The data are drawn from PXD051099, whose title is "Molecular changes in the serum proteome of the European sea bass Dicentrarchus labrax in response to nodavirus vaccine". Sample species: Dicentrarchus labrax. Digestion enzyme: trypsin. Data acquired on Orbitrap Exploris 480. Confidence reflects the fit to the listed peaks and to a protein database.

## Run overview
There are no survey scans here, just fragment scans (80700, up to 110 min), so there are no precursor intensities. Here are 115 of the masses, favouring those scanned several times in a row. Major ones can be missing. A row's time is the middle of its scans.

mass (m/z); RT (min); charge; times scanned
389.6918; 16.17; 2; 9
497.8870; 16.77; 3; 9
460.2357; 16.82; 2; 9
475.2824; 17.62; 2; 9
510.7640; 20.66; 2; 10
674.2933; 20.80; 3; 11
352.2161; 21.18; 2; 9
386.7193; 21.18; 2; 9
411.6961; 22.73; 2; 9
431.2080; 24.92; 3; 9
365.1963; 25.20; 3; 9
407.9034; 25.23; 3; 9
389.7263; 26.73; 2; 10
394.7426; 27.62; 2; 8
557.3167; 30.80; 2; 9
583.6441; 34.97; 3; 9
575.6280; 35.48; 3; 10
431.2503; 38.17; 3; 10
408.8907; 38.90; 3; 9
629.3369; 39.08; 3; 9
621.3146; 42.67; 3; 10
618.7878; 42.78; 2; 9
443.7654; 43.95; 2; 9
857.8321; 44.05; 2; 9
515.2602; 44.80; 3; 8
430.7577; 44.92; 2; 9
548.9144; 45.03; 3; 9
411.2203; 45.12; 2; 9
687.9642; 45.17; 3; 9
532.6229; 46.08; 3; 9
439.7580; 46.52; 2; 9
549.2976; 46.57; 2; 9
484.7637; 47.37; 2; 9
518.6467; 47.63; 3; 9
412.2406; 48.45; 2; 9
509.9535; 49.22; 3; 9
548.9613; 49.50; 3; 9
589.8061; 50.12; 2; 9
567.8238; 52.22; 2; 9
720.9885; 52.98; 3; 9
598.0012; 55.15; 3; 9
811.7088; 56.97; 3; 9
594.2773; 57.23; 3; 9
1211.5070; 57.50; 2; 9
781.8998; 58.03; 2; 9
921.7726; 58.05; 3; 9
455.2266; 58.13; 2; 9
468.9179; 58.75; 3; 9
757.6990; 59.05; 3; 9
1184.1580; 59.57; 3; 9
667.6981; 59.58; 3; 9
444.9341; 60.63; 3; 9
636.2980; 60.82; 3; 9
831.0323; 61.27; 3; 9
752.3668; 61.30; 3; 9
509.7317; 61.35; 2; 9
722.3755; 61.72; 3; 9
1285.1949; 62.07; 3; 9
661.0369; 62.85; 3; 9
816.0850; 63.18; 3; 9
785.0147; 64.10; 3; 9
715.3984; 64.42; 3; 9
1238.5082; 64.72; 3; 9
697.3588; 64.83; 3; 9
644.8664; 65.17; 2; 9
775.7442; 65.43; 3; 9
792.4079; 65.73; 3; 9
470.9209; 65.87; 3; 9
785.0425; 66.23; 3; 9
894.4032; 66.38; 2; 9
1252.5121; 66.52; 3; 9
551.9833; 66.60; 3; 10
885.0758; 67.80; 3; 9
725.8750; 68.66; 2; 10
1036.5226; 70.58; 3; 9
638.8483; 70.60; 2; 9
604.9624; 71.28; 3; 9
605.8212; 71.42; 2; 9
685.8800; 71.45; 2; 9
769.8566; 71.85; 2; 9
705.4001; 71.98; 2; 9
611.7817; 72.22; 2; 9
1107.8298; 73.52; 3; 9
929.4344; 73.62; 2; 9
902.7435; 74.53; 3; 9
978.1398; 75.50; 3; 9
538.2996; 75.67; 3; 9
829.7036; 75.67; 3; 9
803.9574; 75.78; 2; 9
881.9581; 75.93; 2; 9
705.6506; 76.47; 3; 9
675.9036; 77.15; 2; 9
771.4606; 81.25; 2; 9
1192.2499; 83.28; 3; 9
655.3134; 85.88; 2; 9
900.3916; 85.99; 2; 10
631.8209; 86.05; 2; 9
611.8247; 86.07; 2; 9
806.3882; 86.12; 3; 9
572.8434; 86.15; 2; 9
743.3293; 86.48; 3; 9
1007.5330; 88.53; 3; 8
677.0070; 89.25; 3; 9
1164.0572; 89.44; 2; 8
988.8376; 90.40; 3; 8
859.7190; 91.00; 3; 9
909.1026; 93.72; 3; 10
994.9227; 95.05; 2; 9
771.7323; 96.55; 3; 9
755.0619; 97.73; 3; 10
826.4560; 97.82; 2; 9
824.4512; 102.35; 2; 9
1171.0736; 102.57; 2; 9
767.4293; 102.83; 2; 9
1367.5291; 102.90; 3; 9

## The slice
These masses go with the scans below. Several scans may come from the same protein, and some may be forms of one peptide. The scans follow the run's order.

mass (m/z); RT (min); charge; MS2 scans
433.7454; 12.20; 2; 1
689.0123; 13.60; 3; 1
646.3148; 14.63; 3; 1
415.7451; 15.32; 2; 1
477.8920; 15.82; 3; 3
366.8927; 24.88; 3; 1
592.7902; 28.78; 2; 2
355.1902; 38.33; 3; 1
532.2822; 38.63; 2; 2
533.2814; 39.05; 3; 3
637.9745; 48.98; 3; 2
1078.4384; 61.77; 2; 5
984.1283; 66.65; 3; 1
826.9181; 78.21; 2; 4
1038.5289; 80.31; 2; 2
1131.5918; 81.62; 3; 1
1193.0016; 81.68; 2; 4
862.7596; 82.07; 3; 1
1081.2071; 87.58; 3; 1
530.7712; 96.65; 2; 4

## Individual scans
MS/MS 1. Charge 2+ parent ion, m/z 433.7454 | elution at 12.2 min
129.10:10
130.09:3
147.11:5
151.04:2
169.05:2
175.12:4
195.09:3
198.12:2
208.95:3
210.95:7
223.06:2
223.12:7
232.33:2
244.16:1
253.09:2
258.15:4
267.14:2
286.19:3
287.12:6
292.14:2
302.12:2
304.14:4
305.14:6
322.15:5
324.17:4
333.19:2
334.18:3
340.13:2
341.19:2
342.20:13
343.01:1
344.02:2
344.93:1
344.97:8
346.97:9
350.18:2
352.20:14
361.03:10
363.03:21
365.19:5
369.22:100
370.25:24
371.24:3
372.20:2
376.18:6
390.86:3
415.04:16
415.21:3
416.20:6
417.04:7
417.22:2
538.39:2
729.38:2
Labelled peaks: -
Possible sequences: unidentified

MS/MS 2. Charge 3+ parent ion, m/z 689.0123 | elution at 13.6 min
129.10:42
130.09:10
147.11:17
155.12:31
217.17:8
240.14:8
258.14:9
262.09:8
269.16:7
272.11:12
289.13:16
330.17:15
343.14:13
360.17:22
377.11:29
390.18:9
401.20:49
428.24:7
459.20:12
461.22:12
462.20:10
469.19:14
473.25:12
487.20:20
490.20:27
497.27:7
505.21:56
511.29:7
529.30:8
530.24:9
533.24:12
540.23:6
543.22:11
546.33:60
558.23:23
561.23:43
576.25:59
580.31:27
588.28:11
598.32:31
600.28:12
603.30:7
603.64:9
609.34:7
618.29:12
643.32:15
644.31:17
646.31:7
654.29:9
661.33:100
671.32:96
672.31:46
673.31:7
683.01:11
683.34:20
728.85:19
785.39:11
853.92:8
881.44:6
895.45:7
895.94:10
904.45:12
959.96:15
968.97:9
Labelled peaks: y1 +K 147.11; y6++ 360.17; y12++ 728.85; y13++ +I 785.39; y14++ +H 853.92; y15++ +T 904.45; y15+++ 603.30; y16++ +E 968.97; b2 +KE 258.14; b5 +THI 609.34; b15++ 895.45; b16++ +E 959.96; y1-H2O 129.10; y1-NH3 130.09; y15-NH3++ 895.94; b2-H2O 240.14; precursor-H2O+++ 683.01; precursor-NH3+++ 683.34; y15+++ isotope 603.64
Possible sequences: {"KETHIHTQSQRPSC(cam)VEK": 0.99}
Protein: C3/C5 convertase (si:ch1073-280e3.1, A0A8P4GG53)

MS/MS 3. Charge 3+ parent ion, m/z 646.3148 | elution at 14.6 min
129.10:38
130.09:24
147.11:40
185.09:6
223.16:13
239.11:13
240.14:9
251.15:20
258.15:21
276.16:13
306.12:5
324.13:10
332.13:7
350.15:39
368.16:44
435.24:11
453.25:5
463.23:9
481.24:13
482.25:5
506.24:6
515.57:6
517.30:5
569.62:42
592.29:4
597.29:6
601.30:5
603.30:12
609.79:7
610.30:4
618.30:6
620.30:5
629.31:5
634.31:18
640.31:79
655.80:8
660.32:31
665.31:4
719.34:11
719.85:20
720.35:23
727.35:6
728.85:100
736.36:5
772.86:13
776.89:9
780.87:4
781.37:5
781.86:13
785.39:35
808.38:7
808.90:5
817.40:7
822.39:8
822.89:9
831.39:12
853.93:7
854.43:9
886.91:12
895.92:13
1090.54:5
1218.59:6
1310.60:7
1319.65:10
Relative to scan 2, this peptide measures about 128.09 Da lighter. Shared peaks include scan 2's y1, y12++, y13++, y14++ and y15+++. Moved by the same mass, divided by the ion's charge: scan 2's b5 to 481.24 (b4 here), b15++ to 831.39 (b14++ here), b16++ to 895.92 (b15++ here).
Labelled peaks: y1 +K 147.11; y2 +E 276.16; y9 1090.54; y11 +TQ 1319.65; y11++ 660.32; y12++ +H 728.85; y13++ +I 785.39; y14++ +H 853.93; y14+++ 569.62; y15+++ +T 603.30; b3 +ETH 368.16; b4 +I 481.24; b5 +H 618.30; b6 +T 719.34; b10 1218.59; b13++ +PSC(cam) 781.86; b14++ +V 831.39; b15++ +E 895.92; y1-H2O 129.10; y1-NH3 130.09; y2-H2O 258.15; y12-H2O++ 719.85; y12-NH3++ 720.35; y13-NH3++ 776.89; b3-H2O 350.15; b4-H2O 463.23; b10-NH3++ 601.30; b13-H2O++ 772.86; b14-H2O++ 822.39; b14-NH3++ 822.89; b15-H2O++ 886.91; a4 453.25; precursor-H2O+++ 640.31; internal-PS 185.09; internal-HI-CO 223.16; internal-TH 239.11; internal-HI 251.15; y14++ isotope 854.43
Possible sequences: {"ETHIHTQSQRPSC(cam)VEK": 0.99}
Protein: C3/C5 convertase (si:ch1073-280e3.1, A0A8P4GG53)

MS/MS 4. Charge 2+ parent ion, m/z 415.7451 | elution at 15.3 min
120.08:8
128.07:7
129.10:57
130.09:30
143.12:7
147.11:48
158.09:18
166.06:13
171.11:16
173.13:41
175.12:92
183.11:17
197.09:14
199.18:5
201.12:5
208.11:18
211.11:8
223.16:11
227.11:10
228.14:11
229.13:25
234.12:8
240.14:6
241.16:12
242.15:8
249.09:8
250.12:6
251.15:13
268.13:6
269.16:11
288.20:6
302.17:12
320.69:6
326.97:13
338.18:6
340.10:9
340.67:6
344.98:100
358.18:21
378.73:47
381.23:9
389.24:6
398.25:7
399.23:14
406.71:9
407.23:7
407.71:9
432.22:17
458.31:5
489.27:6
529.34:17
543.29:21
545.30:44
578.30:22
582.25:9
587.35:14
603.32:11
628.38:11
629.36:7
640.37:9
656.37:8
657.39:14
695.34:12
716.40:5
Labelled peaks: y1 +R 175.12; y2 +I 288.20; y4 +AV 458.31; y5 +E 587.35; b5 543.29; b6 +I 656.37; y1-NH3 158.09; b2-NH3 227.11; a6 628.38; precursor-NH3++ 407.23
Possible sequences: {"SREAVIR": 0.60}
Protein: C3/C5 convertase (si:ch1073-280e3.1, A0A8P4GG53), if the peptide is right

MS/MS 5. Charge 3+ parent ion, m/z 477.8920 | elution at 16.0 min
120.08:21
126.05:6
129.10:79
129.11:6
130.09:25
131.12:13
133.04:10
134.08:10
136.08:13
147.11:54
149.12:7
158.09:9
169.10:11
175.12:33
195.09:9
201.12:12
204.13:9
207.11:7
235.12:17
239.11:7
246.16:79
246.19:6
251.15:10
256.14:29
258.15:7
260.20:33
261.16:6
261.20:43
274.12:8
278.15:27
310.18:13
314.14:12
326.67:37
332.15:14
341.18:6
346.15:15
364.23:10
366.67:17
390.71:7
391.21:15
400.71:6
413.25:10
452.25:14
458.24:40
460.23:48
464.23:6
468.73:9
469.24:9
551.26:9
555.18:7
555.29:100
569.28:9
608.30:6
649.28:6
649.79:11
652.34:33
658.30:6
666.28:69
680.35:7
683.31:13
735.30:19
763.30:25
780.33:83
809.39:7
Labelled peaks: y1 +R 175.12; y2 +A 246.16; y4 +PD 458.24; y5 +P 555.29; y5++ 278.15; y6 +P 652.34; y6++ 326.67; b4 464.23; b5 +S 551.26; b6 +D 666.28; b7 +N 780.33; y1-NH3 158.09; b7-NH3 763.30; immonium R 129.11; immonium Y 136.08
Possible sequences: {"GRYSSDNPPPDAR": 0.99}
Protein: C3/C5 convertase (si:ch1073-280e3.1, A0A8P4GG53)

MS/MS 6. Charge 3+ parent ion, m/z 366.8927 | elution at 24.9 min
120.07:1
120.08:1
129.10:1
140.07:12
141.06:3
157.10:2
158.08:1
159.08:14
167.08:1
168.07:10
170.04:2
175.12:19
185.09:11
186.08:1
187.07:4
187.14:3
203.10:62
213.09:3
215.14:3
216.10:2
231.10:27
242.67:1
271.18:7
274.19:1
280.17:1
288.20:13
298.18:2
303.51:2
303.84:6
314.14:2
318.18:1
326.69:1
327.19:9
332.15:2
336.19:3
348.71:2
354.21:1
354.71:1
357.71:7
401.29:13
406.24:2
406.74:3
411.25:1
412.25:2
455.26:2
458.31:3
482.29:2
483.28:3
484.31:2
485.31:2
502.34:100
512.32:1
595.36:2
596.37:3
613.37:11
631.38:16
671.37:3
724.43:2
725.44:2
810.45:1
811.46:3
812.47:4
Labelled peaks: -
Possible sequences: no peptide assigned

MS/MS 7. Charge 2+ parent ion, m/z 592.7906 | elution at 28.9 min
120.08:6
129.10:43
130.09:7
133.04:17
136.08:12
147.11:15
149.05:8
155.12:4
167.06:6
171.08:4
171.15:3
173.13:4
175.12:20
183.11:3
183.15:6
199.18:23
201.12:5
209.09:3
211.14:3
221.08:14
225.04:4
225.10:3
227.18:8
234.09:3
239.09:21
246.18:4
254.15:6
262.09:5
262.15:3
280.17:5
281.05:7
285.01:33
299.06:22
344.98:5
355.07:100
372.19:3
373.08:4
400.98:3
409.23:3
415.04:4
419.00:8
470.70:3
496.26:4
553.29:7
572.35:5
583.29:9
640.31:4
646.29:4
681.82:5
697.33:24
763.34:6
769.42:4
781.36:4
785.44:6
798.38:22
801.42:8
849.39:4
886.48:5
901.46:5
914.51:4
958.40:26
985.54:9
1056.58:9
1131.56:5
Labelled peaks: y1 +R 175.12; y4 +SAY 496.26; y5 +S 583.29; y6 +G 640.31; y7 +G 697.33; y8 +T 798.38; y9 +C(cam) 958.40; b2 +LL 227.18; y8-NH3 781.36; y9-H2O++ 470.70; a2 199.18; immonium C(cam) 133.04; immonium Y 136.08
Possible sequences: {"LLC(cam)TGGSSAYR": 0.99}
Protein: C3/C5 convertase (si:ch1073-280e3.1, A0A8P4GG53)

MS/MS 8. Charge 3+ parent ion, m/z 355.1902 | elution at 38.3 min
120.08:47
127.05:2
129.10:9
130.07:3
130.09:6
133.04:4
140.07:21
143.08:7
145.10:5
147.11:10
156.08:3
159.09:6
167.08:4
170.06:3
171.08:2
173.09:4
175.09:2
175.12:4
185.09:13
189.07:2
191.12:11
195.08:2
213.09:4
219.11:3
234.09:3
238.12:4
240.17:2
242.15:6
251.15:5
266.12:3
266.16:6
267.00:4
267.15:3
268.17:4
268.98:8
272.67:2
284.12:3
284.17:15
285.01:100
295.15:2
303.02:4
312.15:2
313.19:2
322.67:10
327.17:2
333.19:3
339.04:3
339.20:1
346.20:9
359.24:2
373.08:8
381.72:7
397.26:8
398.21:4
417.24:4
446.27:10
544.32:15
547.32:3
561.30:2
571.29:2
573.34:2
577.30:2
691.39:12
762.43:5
Labelled peaks: y1 +K 147.11; y2 +H 284.17; y3 +I 397.26; y4 +F 544.32; y4++ 272.67; y5 +F 691.39; y5++ 346.20; y6 +A 762.43; y6++ 381.72; y7++ +A 417.24; y1-H2O 129.10; y1-NH3 130.09; y2-H2O 266.16; y2-NH3 267.15; b2-H2O 213.09; b3-H2O 284.12; immonium F 120.08
Possible sequences: {"ETAAFFIHK": 0.99}
Protein: C3/C5 convertase (si:ch1073-280e3.1, A0A8P4GG53)

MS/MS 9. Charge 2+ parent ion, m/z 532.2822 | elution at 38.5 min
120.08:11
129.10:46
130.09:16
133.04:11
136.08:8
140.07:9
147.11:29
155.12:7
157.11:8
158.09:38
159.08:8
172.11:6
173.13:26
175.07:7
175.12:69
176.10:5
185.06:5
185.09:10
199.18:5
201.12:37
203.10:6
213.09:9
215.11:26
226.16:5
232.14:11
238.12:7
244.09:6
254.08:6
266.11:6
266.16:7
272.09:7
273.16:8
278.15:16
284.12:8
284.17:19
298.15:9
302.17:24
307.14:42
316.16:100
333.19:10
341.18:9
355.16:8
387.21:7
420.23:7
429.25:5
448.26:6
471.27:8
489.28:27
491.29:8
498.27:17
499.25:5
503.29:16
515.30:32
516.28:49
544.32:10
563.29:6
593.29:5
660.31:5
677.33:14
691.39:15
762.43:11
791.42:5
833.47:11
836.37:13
The same neutral mass as scan 8, at another charge and at about the same time. Shared peaks include scan 8's y1, y2, y4, y5 and y6.
Labelled peaks: y1 +K 147.11; y2 +H 284.17; y4 +FI 544.32; y5 +F 691.39; y6 +A 762.43; y7 +A 833.47; y1-H2O 129.10; y1-NH3 130.09; y2-H2O 266.16; b2-H2O 213.09; b3-H2O 284.12; b4-H2O 355.16; a2 203.10; immonium F 120.08
Possible sequences: {"ETAAFFIHK": 0.99}
Protein: C3/C5 convertase (si:ch1073-280e3.1, A0A8P4GG53)

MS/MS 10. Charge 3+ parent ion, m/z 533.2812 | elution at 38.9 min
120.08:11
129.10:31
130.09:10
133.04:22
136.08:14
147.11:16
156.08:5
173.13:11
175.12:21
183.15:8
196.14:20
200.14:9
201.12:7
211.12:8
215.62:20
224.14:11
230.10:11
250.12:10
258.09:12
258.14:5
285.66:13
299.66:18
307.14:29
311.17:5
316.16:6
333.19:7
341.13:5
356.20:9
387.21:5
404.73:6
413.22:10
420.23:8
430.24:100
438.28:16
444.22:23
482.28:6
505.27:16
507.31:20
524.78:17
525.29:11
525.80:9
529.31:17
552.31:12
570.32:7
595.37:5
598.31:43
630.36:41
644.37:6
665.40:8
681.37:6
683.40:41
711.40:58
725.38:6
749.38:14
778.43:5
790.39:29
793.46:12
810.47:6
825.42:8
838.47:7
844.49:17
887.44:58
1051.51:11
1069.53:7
Labelled peaks: y1 +R 175.12; y3 +AS 333.19; y4 +P 430.24; y4++ 215.62; y5 +V 529.31; y6 +T 630.36; y7 +C(cam) 790.39; y8 +P 887.44; y8++ 444.22; b4 438.28; b5 +C(cam) 598.31; b5++ 299.66; b6 +L 711.40; b6++ 356.20; b7++ +P 404.73; b9 +C(cam)T 1069.53; y3-NH3 316.16; y4-NH3 413.22; b2-NH3 211.12; b9-H2O 1051.51; a5 570.32; a6 683.40; internal-TV-CO 173.13; internal-TV 201.12; internal-PC(cam)-CO 230.10; internal-PC(cam) 258.09; internal-IC(cam)L 387.21; immonium C(cam) 133.04
Possible sequences: {"ARPIC(cam)LPC(cam)TVPASR": 0.99}
Protein: C3/C5 convertase (si:ch1073-280e3.1, A0A8P4GG53)

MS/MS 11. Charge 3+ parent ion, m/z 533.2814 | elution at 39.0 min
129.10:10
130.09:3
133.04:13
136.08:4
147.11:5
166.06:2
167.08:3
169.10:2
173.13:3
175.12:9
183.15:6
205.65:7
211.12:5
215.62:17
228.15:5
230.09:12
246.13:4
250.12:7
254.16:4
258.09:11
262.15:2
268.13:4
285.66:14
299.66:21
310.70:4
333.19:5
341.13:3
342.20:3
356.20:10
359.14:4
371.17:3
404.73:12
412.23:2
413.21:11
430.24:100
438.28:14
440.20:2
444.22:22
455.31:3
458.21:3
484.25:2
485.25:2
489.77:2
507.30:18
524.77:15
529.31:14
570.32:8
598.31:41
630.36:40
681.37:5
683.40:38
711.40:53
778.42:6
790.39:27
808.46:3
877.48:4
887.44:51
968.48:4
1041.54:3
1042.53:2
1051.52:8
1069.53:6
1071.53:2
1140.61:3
The same precursor as scan 10 and at about the same time. Shared peaks include scan 10's y3, y4, y4++, y5, y6, y7, y8 and y8++.
Labelled peaks: y1 +R 175.12; y2 +S 262.15; y3 +A 333.19; y4 +P 430.24; y4++ 215.62; y5 +V 529.31; y6 +T 630.36; y7 +C(cam) 790.39; y8 +P 887.44; y8++ 444.22; b2 +AR 228.15; b4 +PI 438.28; b5 +C(cam) 598.31; b5++ 299.66; b6 +L 711.40; b6++ 356.20; b7 +P 808.46; b7++ 404.73; b8 +C(cam) 968.48; b9 +T 1069.53; y4-H2O 412.23; y4-NH3 413.21; b2-NH3 211.12; b9-H2O 1051.52; a5 570.32; a6 683.40; a9 1041.54; internal-PA 169.10; internal-PC(cam)-CO 230.09; internal-PC(cam) 258.09; internal-PC(cam)T-H2O 341.13; internal-PC(cam)T 359.14; internal-PIC(cam) 371.17; internal-PC(cam)TV 458.21; immonium C(cam) 133.04
Possible sequences: {"ARPIC(cam)LPC(cam)TVPASR": 0.99}
Protein: C3/C5 convertase (si:ch1073-280e3.1, A0A8P4GG53)

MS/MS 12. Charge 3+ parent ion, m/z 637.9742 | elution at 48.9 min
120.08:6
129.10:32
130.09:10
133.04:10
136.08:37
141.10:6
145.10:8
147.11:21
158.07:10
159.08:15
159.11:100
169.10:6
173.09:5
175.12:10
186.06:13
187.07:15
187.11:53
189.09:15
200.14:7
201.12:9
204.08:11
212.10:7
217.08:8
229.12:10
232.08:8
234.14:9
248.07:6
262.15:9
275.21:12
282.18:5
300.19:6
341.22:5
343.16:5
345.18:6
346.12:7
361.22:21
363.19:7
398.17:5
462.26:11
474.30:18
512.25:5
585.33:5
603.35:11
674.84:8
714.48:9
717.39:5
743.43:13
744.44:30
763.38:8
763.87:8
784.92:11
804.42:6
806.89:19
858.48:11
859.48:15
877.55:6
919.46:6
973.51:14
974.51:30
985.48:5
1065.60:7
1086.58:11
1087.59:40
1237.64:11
Labelled peaks: y1 +K 147.11; y2 +K 275.21; y10 1065.60; y12 +GD 1237.64; y14++ +C(cam)Q 763.38; y15++ +S 806.89; b2 +DA 187.07; y1-H2O 129.10; y1-NH3 130.09; y13-NH3++ 674.84; a2 159.08; immonium F 120.08; immonium C(cam) 133.04
Possible sequences: {"DAISC(cam)QGDSGGSLFLEKK": 0.90}
Protein: C3/C5 convertase (si:ch1073-280e3.1, A0A8P4GG53)

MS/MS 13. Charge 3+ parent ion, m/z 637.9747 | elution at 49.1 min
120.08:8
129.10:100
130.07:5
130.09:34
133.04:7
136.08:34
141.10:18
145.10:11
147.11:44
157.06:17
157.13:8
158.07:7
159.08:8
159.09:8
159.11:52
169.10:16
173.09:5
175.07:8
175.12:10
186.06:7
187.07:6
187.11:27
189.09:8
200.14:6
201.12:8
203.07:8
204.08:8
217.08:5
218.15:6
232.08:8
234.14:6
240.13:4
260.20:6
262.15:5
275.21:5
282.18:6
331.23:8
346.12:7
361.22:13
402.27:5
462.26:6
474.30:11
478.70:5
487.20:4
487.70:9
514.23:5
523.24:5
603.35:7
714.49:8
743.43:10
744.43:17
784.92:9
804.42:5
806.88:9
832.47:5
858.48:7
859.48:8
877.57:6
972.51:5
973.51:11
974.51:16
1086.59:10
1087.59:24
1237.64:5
Same precursor as scan 12 and at about the same time. Shared peaks include scan 12's b2, y1, y2, y12 and y15++.
Labelled peaks: y1 +K 147.11; y2 +K 275.21; y12 1237.64; y15++ +SC(cam)Q 806.88; b2 +DA 187.07; y1-H2O 129.10; y1-NH3 130.09; a2 159.08; immonium F 120.08; immonium C(cam) 133.04
Possible sequences: {"DAISC(cam)QGDSGGSLFLEKK": 0.90}
Protein: C3/C5 convertase (si:ch1073-280e3.1, A0A8P4GG53)

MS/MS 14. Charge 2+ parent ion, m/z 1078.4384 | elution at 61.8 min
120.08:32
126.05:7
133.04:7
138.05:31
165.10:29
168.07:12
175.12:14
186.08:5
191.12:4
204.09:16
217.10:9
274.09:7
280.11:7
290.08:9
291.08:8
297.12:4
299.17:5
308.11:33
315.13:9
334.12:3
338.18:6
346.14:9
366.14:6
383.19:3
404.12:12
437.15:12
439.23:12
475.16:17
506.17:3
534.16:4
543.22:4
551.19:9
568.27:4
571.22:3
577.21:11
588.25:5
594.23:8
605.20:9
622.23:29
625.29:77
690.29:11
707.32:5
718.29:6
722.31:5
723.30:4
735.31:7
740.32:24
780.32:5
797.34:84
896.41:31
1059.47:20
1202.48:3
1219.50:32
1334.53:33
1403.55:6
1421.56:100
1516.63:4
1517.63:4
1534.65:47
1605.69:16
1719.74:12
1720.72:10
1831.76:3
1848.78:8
Labelled peaks: -
Possible sequences: no peptide assigned

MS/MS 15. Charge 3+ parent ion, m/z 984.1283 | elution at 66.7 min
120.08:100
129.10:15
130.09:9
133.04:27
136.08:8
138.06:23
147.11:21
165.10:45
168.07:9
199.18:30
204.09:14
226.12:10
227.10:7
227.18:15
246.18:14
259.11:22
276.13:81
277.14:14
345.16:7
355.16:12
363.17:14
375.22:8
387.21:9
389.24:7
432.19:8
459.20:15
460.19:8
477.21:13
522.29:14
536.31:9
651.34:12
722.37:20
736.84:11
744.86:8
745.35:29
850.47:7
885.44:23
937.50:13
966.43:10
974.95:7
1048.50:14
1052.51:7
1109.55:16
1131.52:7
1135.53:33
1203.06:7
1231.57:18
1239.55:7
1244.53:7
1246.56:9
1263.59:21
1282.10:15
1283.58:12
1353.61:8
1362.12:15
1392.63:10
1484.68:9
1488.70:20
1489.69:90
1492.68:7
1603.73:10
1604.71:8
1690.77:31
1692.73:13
Labelled peaks: y1 +K 147.11; y3 +LE 389.24; y4 +F 536.31; y8 850.47; y9 +S 937.50; y10 +D 1052.51; y11 +G 1109.55; y14 +SC(cam)Q 1484.68; y23++ 1203.06; y24++ +G 1231.57; y25++ +T 1282.10; y26++ +C(cam) 1362.12; b2 +LL 227.18; b3 +C(cam) 387.21; y1-H2O 129.10; y1-NH3 130.09; y26-NH3++ 1353.61; b12-H2O 1263.59; a2 199.18; internal-LC(cam)TG 432.19; immonium F 120.08; immonium C(cam) 133.04; immonium Y 136.08
Possible sequences: {"LLC(cam)TGGSSAYRDAISC(cam)QGDSGGSLFLEK as its M+1 isotope": 0.90}
Protein: C3/C5 convertase (si:ch1073-280e3.1, A0A8P4GG53)

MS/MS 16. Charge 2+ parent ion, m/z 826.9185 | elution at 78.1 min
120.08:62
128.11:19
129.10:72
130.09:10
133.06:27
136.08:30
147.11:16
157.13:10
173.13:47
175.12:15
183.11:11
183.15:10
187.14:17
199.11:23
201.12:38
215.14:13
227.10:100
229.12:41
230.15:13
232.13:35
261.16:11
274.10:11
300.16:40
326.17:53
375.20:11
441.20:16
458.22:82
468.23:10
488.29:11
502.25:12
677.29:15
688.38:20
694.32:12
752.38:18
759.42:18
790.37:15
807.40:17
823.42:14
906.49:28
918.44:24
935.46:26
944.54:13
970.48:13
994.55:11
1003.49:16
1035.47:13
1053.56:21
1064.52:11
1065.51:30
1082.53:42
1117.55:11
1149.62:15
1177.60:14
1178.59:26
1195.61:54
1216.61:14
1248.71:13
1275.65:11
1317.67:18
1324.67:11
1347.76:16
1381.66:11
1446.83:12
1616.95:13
Labelled peaks: y1 +N 133.06; y2 +V 232.13; y4 +PE 458.22; b6 694.32; b7 +I 807.40; b8 +Q 935.46; b8++ 468.23; b9 +F 1082.53; b10 +L 1195.61; y4-NH3 441.20; b6-NH3 677.29; b7-NH3 790.37; b8-NH3 918.44; b9-H2O 1064.52; b9-NH3 1065.51; b10-H2O 1177.60; b10-NH3 1178.59; b11-NH3 1275.65; b13-NH3++ 752.38; internal-LGE 300.16; internal-PEV 326.17; immonium F 120.08
Possible sequences: {"QHLGEEIQFLPEVN": 0.99}
Protein: C3/C5 convertase (si:ch1073-280e3.1, A0A8P4GG53)
Likely also present: VTGDSEATVGLVVVDKGVYVLNNK (3+), giving y1 147.11; b2 201.12; y2 261.16; y3 375.20; y10 1149.62; y12 1347.76; y13 1446.83; y15 1616.95

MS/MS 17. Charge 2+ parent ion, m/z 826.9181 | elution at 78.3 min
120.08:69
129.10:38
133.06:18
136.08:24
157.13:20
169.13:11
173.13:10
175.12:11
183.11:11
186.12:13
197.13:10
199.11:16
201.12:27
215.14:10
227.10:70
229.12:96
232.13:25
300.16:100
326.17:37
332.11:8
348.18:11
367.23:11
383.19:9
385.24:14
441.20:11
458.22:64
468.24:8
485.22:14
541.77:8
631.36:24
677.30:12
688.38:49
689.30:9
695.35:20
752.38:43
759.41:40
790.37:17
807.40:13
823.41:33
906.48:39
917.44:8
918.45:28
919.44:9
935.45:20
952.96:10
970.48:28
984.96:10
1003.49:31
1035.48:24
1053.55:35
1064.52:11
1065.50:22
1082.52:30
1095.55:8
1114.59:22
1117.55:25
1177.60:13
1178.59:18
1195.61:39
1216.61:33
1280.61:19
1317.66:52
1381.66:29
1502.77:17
The same precursor as scan 16 and at about the same time. The peaks in common include that scan's b7, b8, b9, b10, y1, y2 and y4.
Labelled peaks: y1 +N 133.06; y2 +V 232.13; y4 +PE 458.22; b7 807.40; b8 +Q 935.45; b9 +F 1082.52; b9++ 541.77; b10 +L 1195.61; y4-NH3 441.20; b7-NH3 790.37; b8-H2O 917.44; b9-H2O 1064.52; b9-NH3 1065.50; b10-H2O 1177.60; b10-NH3 1178.59; b13-H2O 1502.77; b13-NH3++ 752.38; internal-LGE 300.16; internal-PEV 326.17; immonium F 120.08
Possible sequences: {"QHLGEEIQFLPEVN": 0.90}
Protein: C3/C5 convertase (si:ch1073-280e3.1, A0A8P4GG53)

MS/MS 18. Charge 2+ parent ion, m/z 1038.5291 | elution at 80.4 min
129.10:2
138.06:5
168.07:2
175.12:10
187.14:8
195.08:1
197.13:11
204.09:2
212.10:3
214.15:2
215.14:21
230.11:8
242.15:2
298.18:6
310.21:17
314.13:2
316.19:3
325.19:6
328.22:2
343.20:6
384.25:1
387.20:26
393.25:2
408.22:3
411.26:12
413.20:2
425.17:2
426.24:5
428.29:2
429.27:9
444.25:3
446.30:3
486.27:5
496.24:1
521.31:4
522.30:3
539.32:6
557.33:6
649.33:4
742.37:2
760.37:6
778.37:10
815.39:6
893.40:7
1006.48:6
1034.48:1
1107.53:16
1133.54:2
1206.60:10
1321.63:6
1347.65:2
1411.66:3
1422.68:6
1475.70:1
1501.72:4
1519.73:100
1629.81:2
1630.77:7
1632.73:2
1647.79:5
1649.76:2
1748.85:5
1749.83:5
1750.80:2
Labelled peaks: y1 +R 175.12; y3 +PD 387.20; y4 +V 486.27; y5 +Y 649.33; y6 +E 778.37; y7 +D 893.40; y8 +L 1006.48; y9 +T 1107.53; y10 +V 1206.60; y11 +D 1321.63; y12 +T 1422.68; y13 +P 1519.73; y13++ 760.37; y14 +Q 1647.79; y15 +T 1748.85; b2 +LT 215.14; b3 +L 328.22; b4 +T 429.27; b5 +Q 557.33; y13-H2O 1501.72; y14-NH3 1630.77; y14-H2O++ 815.39; b2-H2O 197.13; b3-H2O 310.21; b4-H2O 411.26; b5-H2O 539.32; a2 187.14; internal-TQ-H2O 212.10; internal-TQ 230.11; internal-TLT-H2O 298.18; internal-PTD 314.13; internal-TLT 316.19; internal-LTQ-H2O 325.19; internal-LTQ 343.20; internal-PTDV 413.20; internal-TLTQ 444.25
Possible sequences: {"LTLTQPTDVTLDEYVPDR": 0.99}
Protein: C3/C5 convertase (si:ch1073-280e3.1, A0A8P4GG53)

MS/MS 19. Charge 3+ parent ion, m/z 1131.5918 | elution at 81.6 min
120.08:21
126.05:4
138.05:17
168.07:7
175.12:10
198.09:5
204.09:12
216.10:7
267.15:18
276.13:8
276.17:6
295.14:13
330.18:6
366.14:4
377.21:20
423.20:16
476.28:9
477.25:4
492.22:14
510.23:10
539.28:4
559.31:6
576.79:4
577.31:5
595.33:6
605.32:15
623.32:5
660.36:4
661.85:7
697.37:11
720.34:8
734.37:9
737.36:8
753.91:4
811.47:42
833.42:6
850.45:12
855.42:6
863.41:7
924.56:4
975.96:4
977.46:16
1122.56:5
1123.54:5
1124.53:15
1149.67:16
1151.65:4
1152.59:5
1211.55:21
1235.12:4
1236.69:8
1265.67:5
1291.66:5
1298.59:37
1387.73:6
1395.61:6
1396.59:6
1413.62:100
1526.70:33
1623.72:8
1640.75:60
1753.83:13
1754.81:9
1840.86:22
Labelled peaks: y1 +R 175.12; y7 811.47; y8 +L 924.56; y10 +PQ 1149.67; y11 +S 1236.69; b7 855.42; b10 +PTV 1152.59; b10++ 576.79; b11 +I 1265.67; b12++ +G 661.85; b13++ +A 697.37; b14++ +I 753.91; b23++ 1122.56; b25++ +PQ 1235.12; b26++ +L 1291.66; immonium F 120.08
Possible sequences: {"HRTIMSEPTVIGAIASSGGSGFSPQLPPIETVR": 0.90}
Protein: Alpha-2-macroglobulin-like (A0A8P4KS46)
Likely also present: FFQSLNIDSSFNEEEVTTR (2+), giving y2 276.17; b2 295.14; y3 377.21; b3 423.20; y4 476.28; b4 510.23; b5 623.32; y6 734.37; b6 737.36; b7 850.45; y7 863.41; y8 977.46; y9 1124.53; y10 1211.55; y11 1298.59; y12 1413.62; y13 1526.70; y14 1640.75; y15 1753.83; y16 1840.86

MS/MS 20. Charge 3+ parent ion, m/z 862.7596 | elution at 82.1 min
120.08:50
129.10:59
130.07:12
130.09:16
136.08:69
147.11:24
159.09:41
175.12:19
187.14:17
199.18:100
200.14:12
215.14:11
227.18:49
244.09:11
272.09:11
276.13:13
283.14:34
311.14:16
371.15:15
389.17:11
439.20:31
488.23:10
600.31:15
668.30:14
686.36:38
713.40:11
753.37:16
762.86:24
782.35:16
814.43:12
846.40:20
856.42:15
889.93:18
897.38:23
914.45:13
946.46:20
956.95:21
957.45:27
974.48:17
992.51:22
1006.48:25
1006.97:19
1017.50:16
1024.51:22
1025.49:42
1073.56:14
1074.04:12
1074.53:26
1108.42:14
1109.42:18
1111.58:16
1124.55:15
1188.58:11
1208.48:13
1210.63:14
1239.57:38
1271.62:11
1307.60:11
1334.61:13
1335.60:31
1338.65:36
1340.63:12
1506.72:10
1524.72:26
Labelled peaks: y1 +R 175.12; y6 686.36; y8 +C(cam)K 974.48; y9 +V 1073.56; y10 +D 1188.58; y11 +M(ox) 1335.60; y11++ 668.30; y13++ +GI 753.37; y14++ +W 846.40; y15++ +S 889.93; y16++ +L 946.46; y18++ +GV 1024.51; y19++ +V 1074.04; b2 +YF 311.14; b3 +Q 439.20; y8-NH3 957.45; y11-CH4SO 1271.62; y18-CH4SO++ 992.51; a2 283.14; precursor-H2O+++ 856.42; immonium F 120.08; immonium Y 136.08; immonium W 159.09; y19++ isotope 1074.53
Possible sequences: {"YFQVGVLSWGIM(ox)DVC(cam)KPQNTAR as its M+1 isotope": 0.99}
Protein: C3/C5 convertase (si:ch1073-280e3.1, A0A8P4GG53)

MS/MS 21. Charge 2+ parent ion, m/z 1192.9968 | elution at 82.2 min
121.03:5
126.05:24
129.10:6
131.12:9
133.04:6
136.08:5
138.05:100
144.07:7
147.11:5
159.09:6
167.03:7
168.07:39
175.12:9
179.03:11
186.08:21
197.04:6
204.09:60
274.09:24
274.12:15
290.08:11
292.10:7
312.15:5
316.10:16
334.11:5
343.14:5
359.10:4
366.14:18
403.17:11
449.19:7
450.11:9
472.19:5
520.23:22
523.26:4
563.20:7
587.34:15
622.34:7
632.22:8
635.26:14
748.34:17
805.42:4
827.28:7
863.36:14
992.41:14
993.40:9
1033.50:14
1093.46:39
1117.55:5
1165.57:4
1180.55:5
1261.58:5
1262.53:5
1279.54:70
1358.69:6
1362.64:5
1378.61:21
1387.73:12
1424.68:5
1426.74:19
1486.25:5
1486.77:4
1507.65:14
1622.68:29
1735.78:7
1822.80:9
Labelled peaks: y1 +R 175.12; y3 +NC(cam) 449.19; y4 +A 520.23; y5 +D 635.26; y6 +L 748.34; y7 +D 863.36; y8 +E 992.41; y9 +T 1093.46; y10 +W 1279.54; y11 +V 1378.61; y12 +E 1507.65; y13 +D 1622.68; y14 +I 1735.78; y15 +S 1822.80; b2 +LC(cam) 274.12; b3 +E 403.17; b4 +C(cam) 563.20; b5-H2O 632.22; internal-C(cam)EC(cam) 450.11; immonium C(cam) 133.04; immonium W 159.09
Possible sequences: {"LC(cam)EC(cam)SIDEVWTEDLDANC(cam)R": 0.75}

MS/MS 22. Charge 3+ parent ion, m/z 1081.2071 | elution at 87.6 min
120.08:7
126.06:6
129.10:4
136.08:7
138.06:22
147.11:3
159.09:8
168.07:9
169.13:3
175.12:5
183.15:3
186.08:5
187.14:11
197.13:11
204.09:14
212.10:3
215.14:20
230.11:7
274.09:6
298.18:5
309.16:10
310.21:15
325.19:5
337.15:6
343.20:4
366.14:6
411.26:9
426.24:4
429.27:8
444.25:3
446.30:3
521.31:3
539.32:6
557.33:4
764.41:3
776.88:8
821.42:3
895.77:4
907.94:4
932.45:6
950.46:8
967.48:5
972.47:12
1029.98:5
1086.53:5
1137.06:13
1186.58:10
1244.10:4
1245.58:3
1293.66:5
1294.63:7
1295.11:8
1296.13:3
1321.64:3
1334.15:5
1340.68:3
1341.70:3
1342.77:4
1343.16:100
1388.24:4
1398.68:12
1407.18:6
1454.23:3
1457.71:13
Against scan 18, this peptide measures about 1165.56 Da heavier. Shared peaks include scan 18's b2, b4, b5 and y1. Moved by the same mass, divided by the ion's charge: scan 18's y13++ to 1343.16 (y24++ here).
Labelled peaks: y1 +R 175.12; y12 1340.68; y14++ +PD 776.88; y16++ +YV 907.94; y17++ +E 972.47; y18++ +D 1029.98; y19++ +L 1086.53; y20++ +T 1137.06; y21++ +V 1186.58; y22++ +D 1244.10; y23++ +T 1294.63; y24++ +P 1343.16; y25++ +Q 1407.18; y26++ +T 1457.71; b2 +LT 215.14; b4 +LT 429.27; b5 +Q 557.33; y24-H2O++ 1334.15; y25-NH3++ 1398.68; b2-H2O 197.13; b3-H2O 310.21; b4-H2O 411.26; b5-H2O 539.32; b24-NH3++ 1321.64; a2 187.14; internal-TQ-H2O 212.10; internal-TQ 230.11; internal-LTQ-H2O 325.19; internal-LTQ 343.20; internal-TLTQ 444.25; immonium Y 136.08
Possible sequences: {"LTLTQPTDVTLDEYVPDRLLC(cam)TGGSSAYR": 0.99}
Protein: C3/C5 convertase (si:ch1073-280e3.1, A0A8P4GG53)

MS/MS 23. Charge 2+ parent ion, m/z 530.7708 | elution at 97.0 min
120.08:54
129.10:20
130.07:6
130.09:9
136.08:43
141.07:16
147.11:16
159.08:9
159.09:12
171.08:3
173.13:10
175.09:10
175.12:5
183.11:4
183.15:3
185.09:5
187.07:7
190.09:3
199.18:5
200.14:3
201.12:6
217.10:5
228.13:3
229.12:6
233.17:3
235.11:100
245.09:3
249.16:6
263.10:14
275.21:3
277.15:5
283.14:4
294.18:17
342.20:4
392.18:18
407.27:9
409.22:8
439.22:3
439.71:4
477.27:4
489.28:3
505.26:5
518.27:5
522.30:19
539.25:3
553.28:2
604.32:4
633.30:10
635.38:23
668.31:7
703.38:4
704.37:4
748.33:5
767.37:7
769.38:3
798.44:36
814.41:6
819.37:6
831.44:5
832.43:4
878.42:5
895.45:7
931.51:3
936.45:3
Labelled peaks: y1 +K 147.11; y2 +F 294.18; y3 +L 407.27; y4 +D 522.30; y5 +I 635.38; y6 +Y 798.44; b2 +DF 263.10; b4 +YI 539.25; y1-H2O 129.10; y1-NH3 130.09; y2-NH3 277.15; y4-NH3 505.26; b2-H2O 245.09; a2 235.11; internal-ID-CO 201.12; internal-ID 229.12; internal-IDL 342.20; internal-YID 392.18; immonium F 120.08; immonium Y 136.08
Possible sequences: {"DFYIDLFK": 0.99}
Protein: C3/C5 convertase (si:ch1073-280e3.1, A0A8P4GG53)

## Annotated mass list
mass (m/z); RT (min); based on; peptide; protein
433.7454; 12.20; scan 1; unassigned; -
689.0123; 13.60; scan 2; KETHIHTQSQRPSC(cam)VEK; C3/C5 convertase (A0A8P4GG53)
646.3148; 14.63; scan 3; ETHIHTQSQRPSC(cam)VEK; C3/C5 convertase (A0A8P4GG53)
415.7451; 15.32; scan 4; SREAVIR (uncertain); C3/C5 convertase (A0A8P4GG53), if the peptide is right
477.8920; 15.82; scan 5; GRYSSDNPPPDAR; C3/C5 convertase (A0A8P4GG53)
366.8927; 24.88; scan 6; unassigned; -
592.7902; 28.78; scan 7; LLC(cam)TGGSSAYR; C3/C5 convertase (A0A8P4GG53)
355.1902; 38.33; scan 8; ETAAFFIHK; C3/C5 convertase (A0A8P4GG53)
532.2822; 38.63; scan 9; ETAAFFIHK; C3/C5 convertase (A0A8P4GG53)
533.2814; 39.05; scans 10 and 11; ARPIC(cam)LPC(cam)TVPASR; C3/C5 convertase (A0A8P4GG53)
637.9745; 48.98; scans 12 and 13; DAISC(cam)QGDSGGSLFLEKK; C3/C5 convertase (A0A8P4GG53)
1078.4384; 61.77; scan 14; unassigned; -
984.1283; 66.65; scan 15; LLC(cam)TGGSSAYRDAISC(cam)QGDSGGSLFLEK as its M+1 isotope; C3/C5 convertase (A0A8P4GG53)
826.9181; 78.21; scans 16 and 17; QHLGEEIQFLPEVN; C3/C5 convertase (A0A8P4GG53)
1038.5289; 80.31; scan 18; LTLTQPTDVTLDEYVPDR; C3/C5 convertase (A0A8P4GG53)
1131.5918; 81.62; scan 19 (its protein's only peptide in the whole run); HRTIMSEPTVIGAIASSGGSGFSPQLPPIETVR; Alpha-2-macroglobulin-like (A0A8P4KS46) (rests on one peptide)
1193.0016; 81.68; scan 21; LC(cam)EC(cam)SIDEVWTEDLDANC(cam)R (uncertain); -
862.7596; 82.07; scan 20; YFQVGVLSWGIM(ox)DVC(cam)KPQNTAR as its M+1 isotope; C3/C5 convertase (A0A8P4GG53)
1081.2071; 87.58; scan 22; LTLTQPTDVTLDEYVPDRLLC(cam)TGGSSAYR; C3/C5 convertase (A0A8P4GG53)
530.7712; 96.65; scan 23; DFYIDLFK; C3/C5 convertase (A0A8P4GG53)

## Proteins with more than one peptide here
- Scans 2, 3, 5, 7, 8, 9, 10, 11, 12, 13, 15, 16, 17, 18, 20, 22 and 23: 13 peptides of C3/C5 convertase (si:ch1073-280e3.1, A0A8P4GG53). These scans cover residues 602-615, 636-644, 652-668, 671-717, 720-762 and 769-782 of its 782 residues. Scan 4 may belong here too.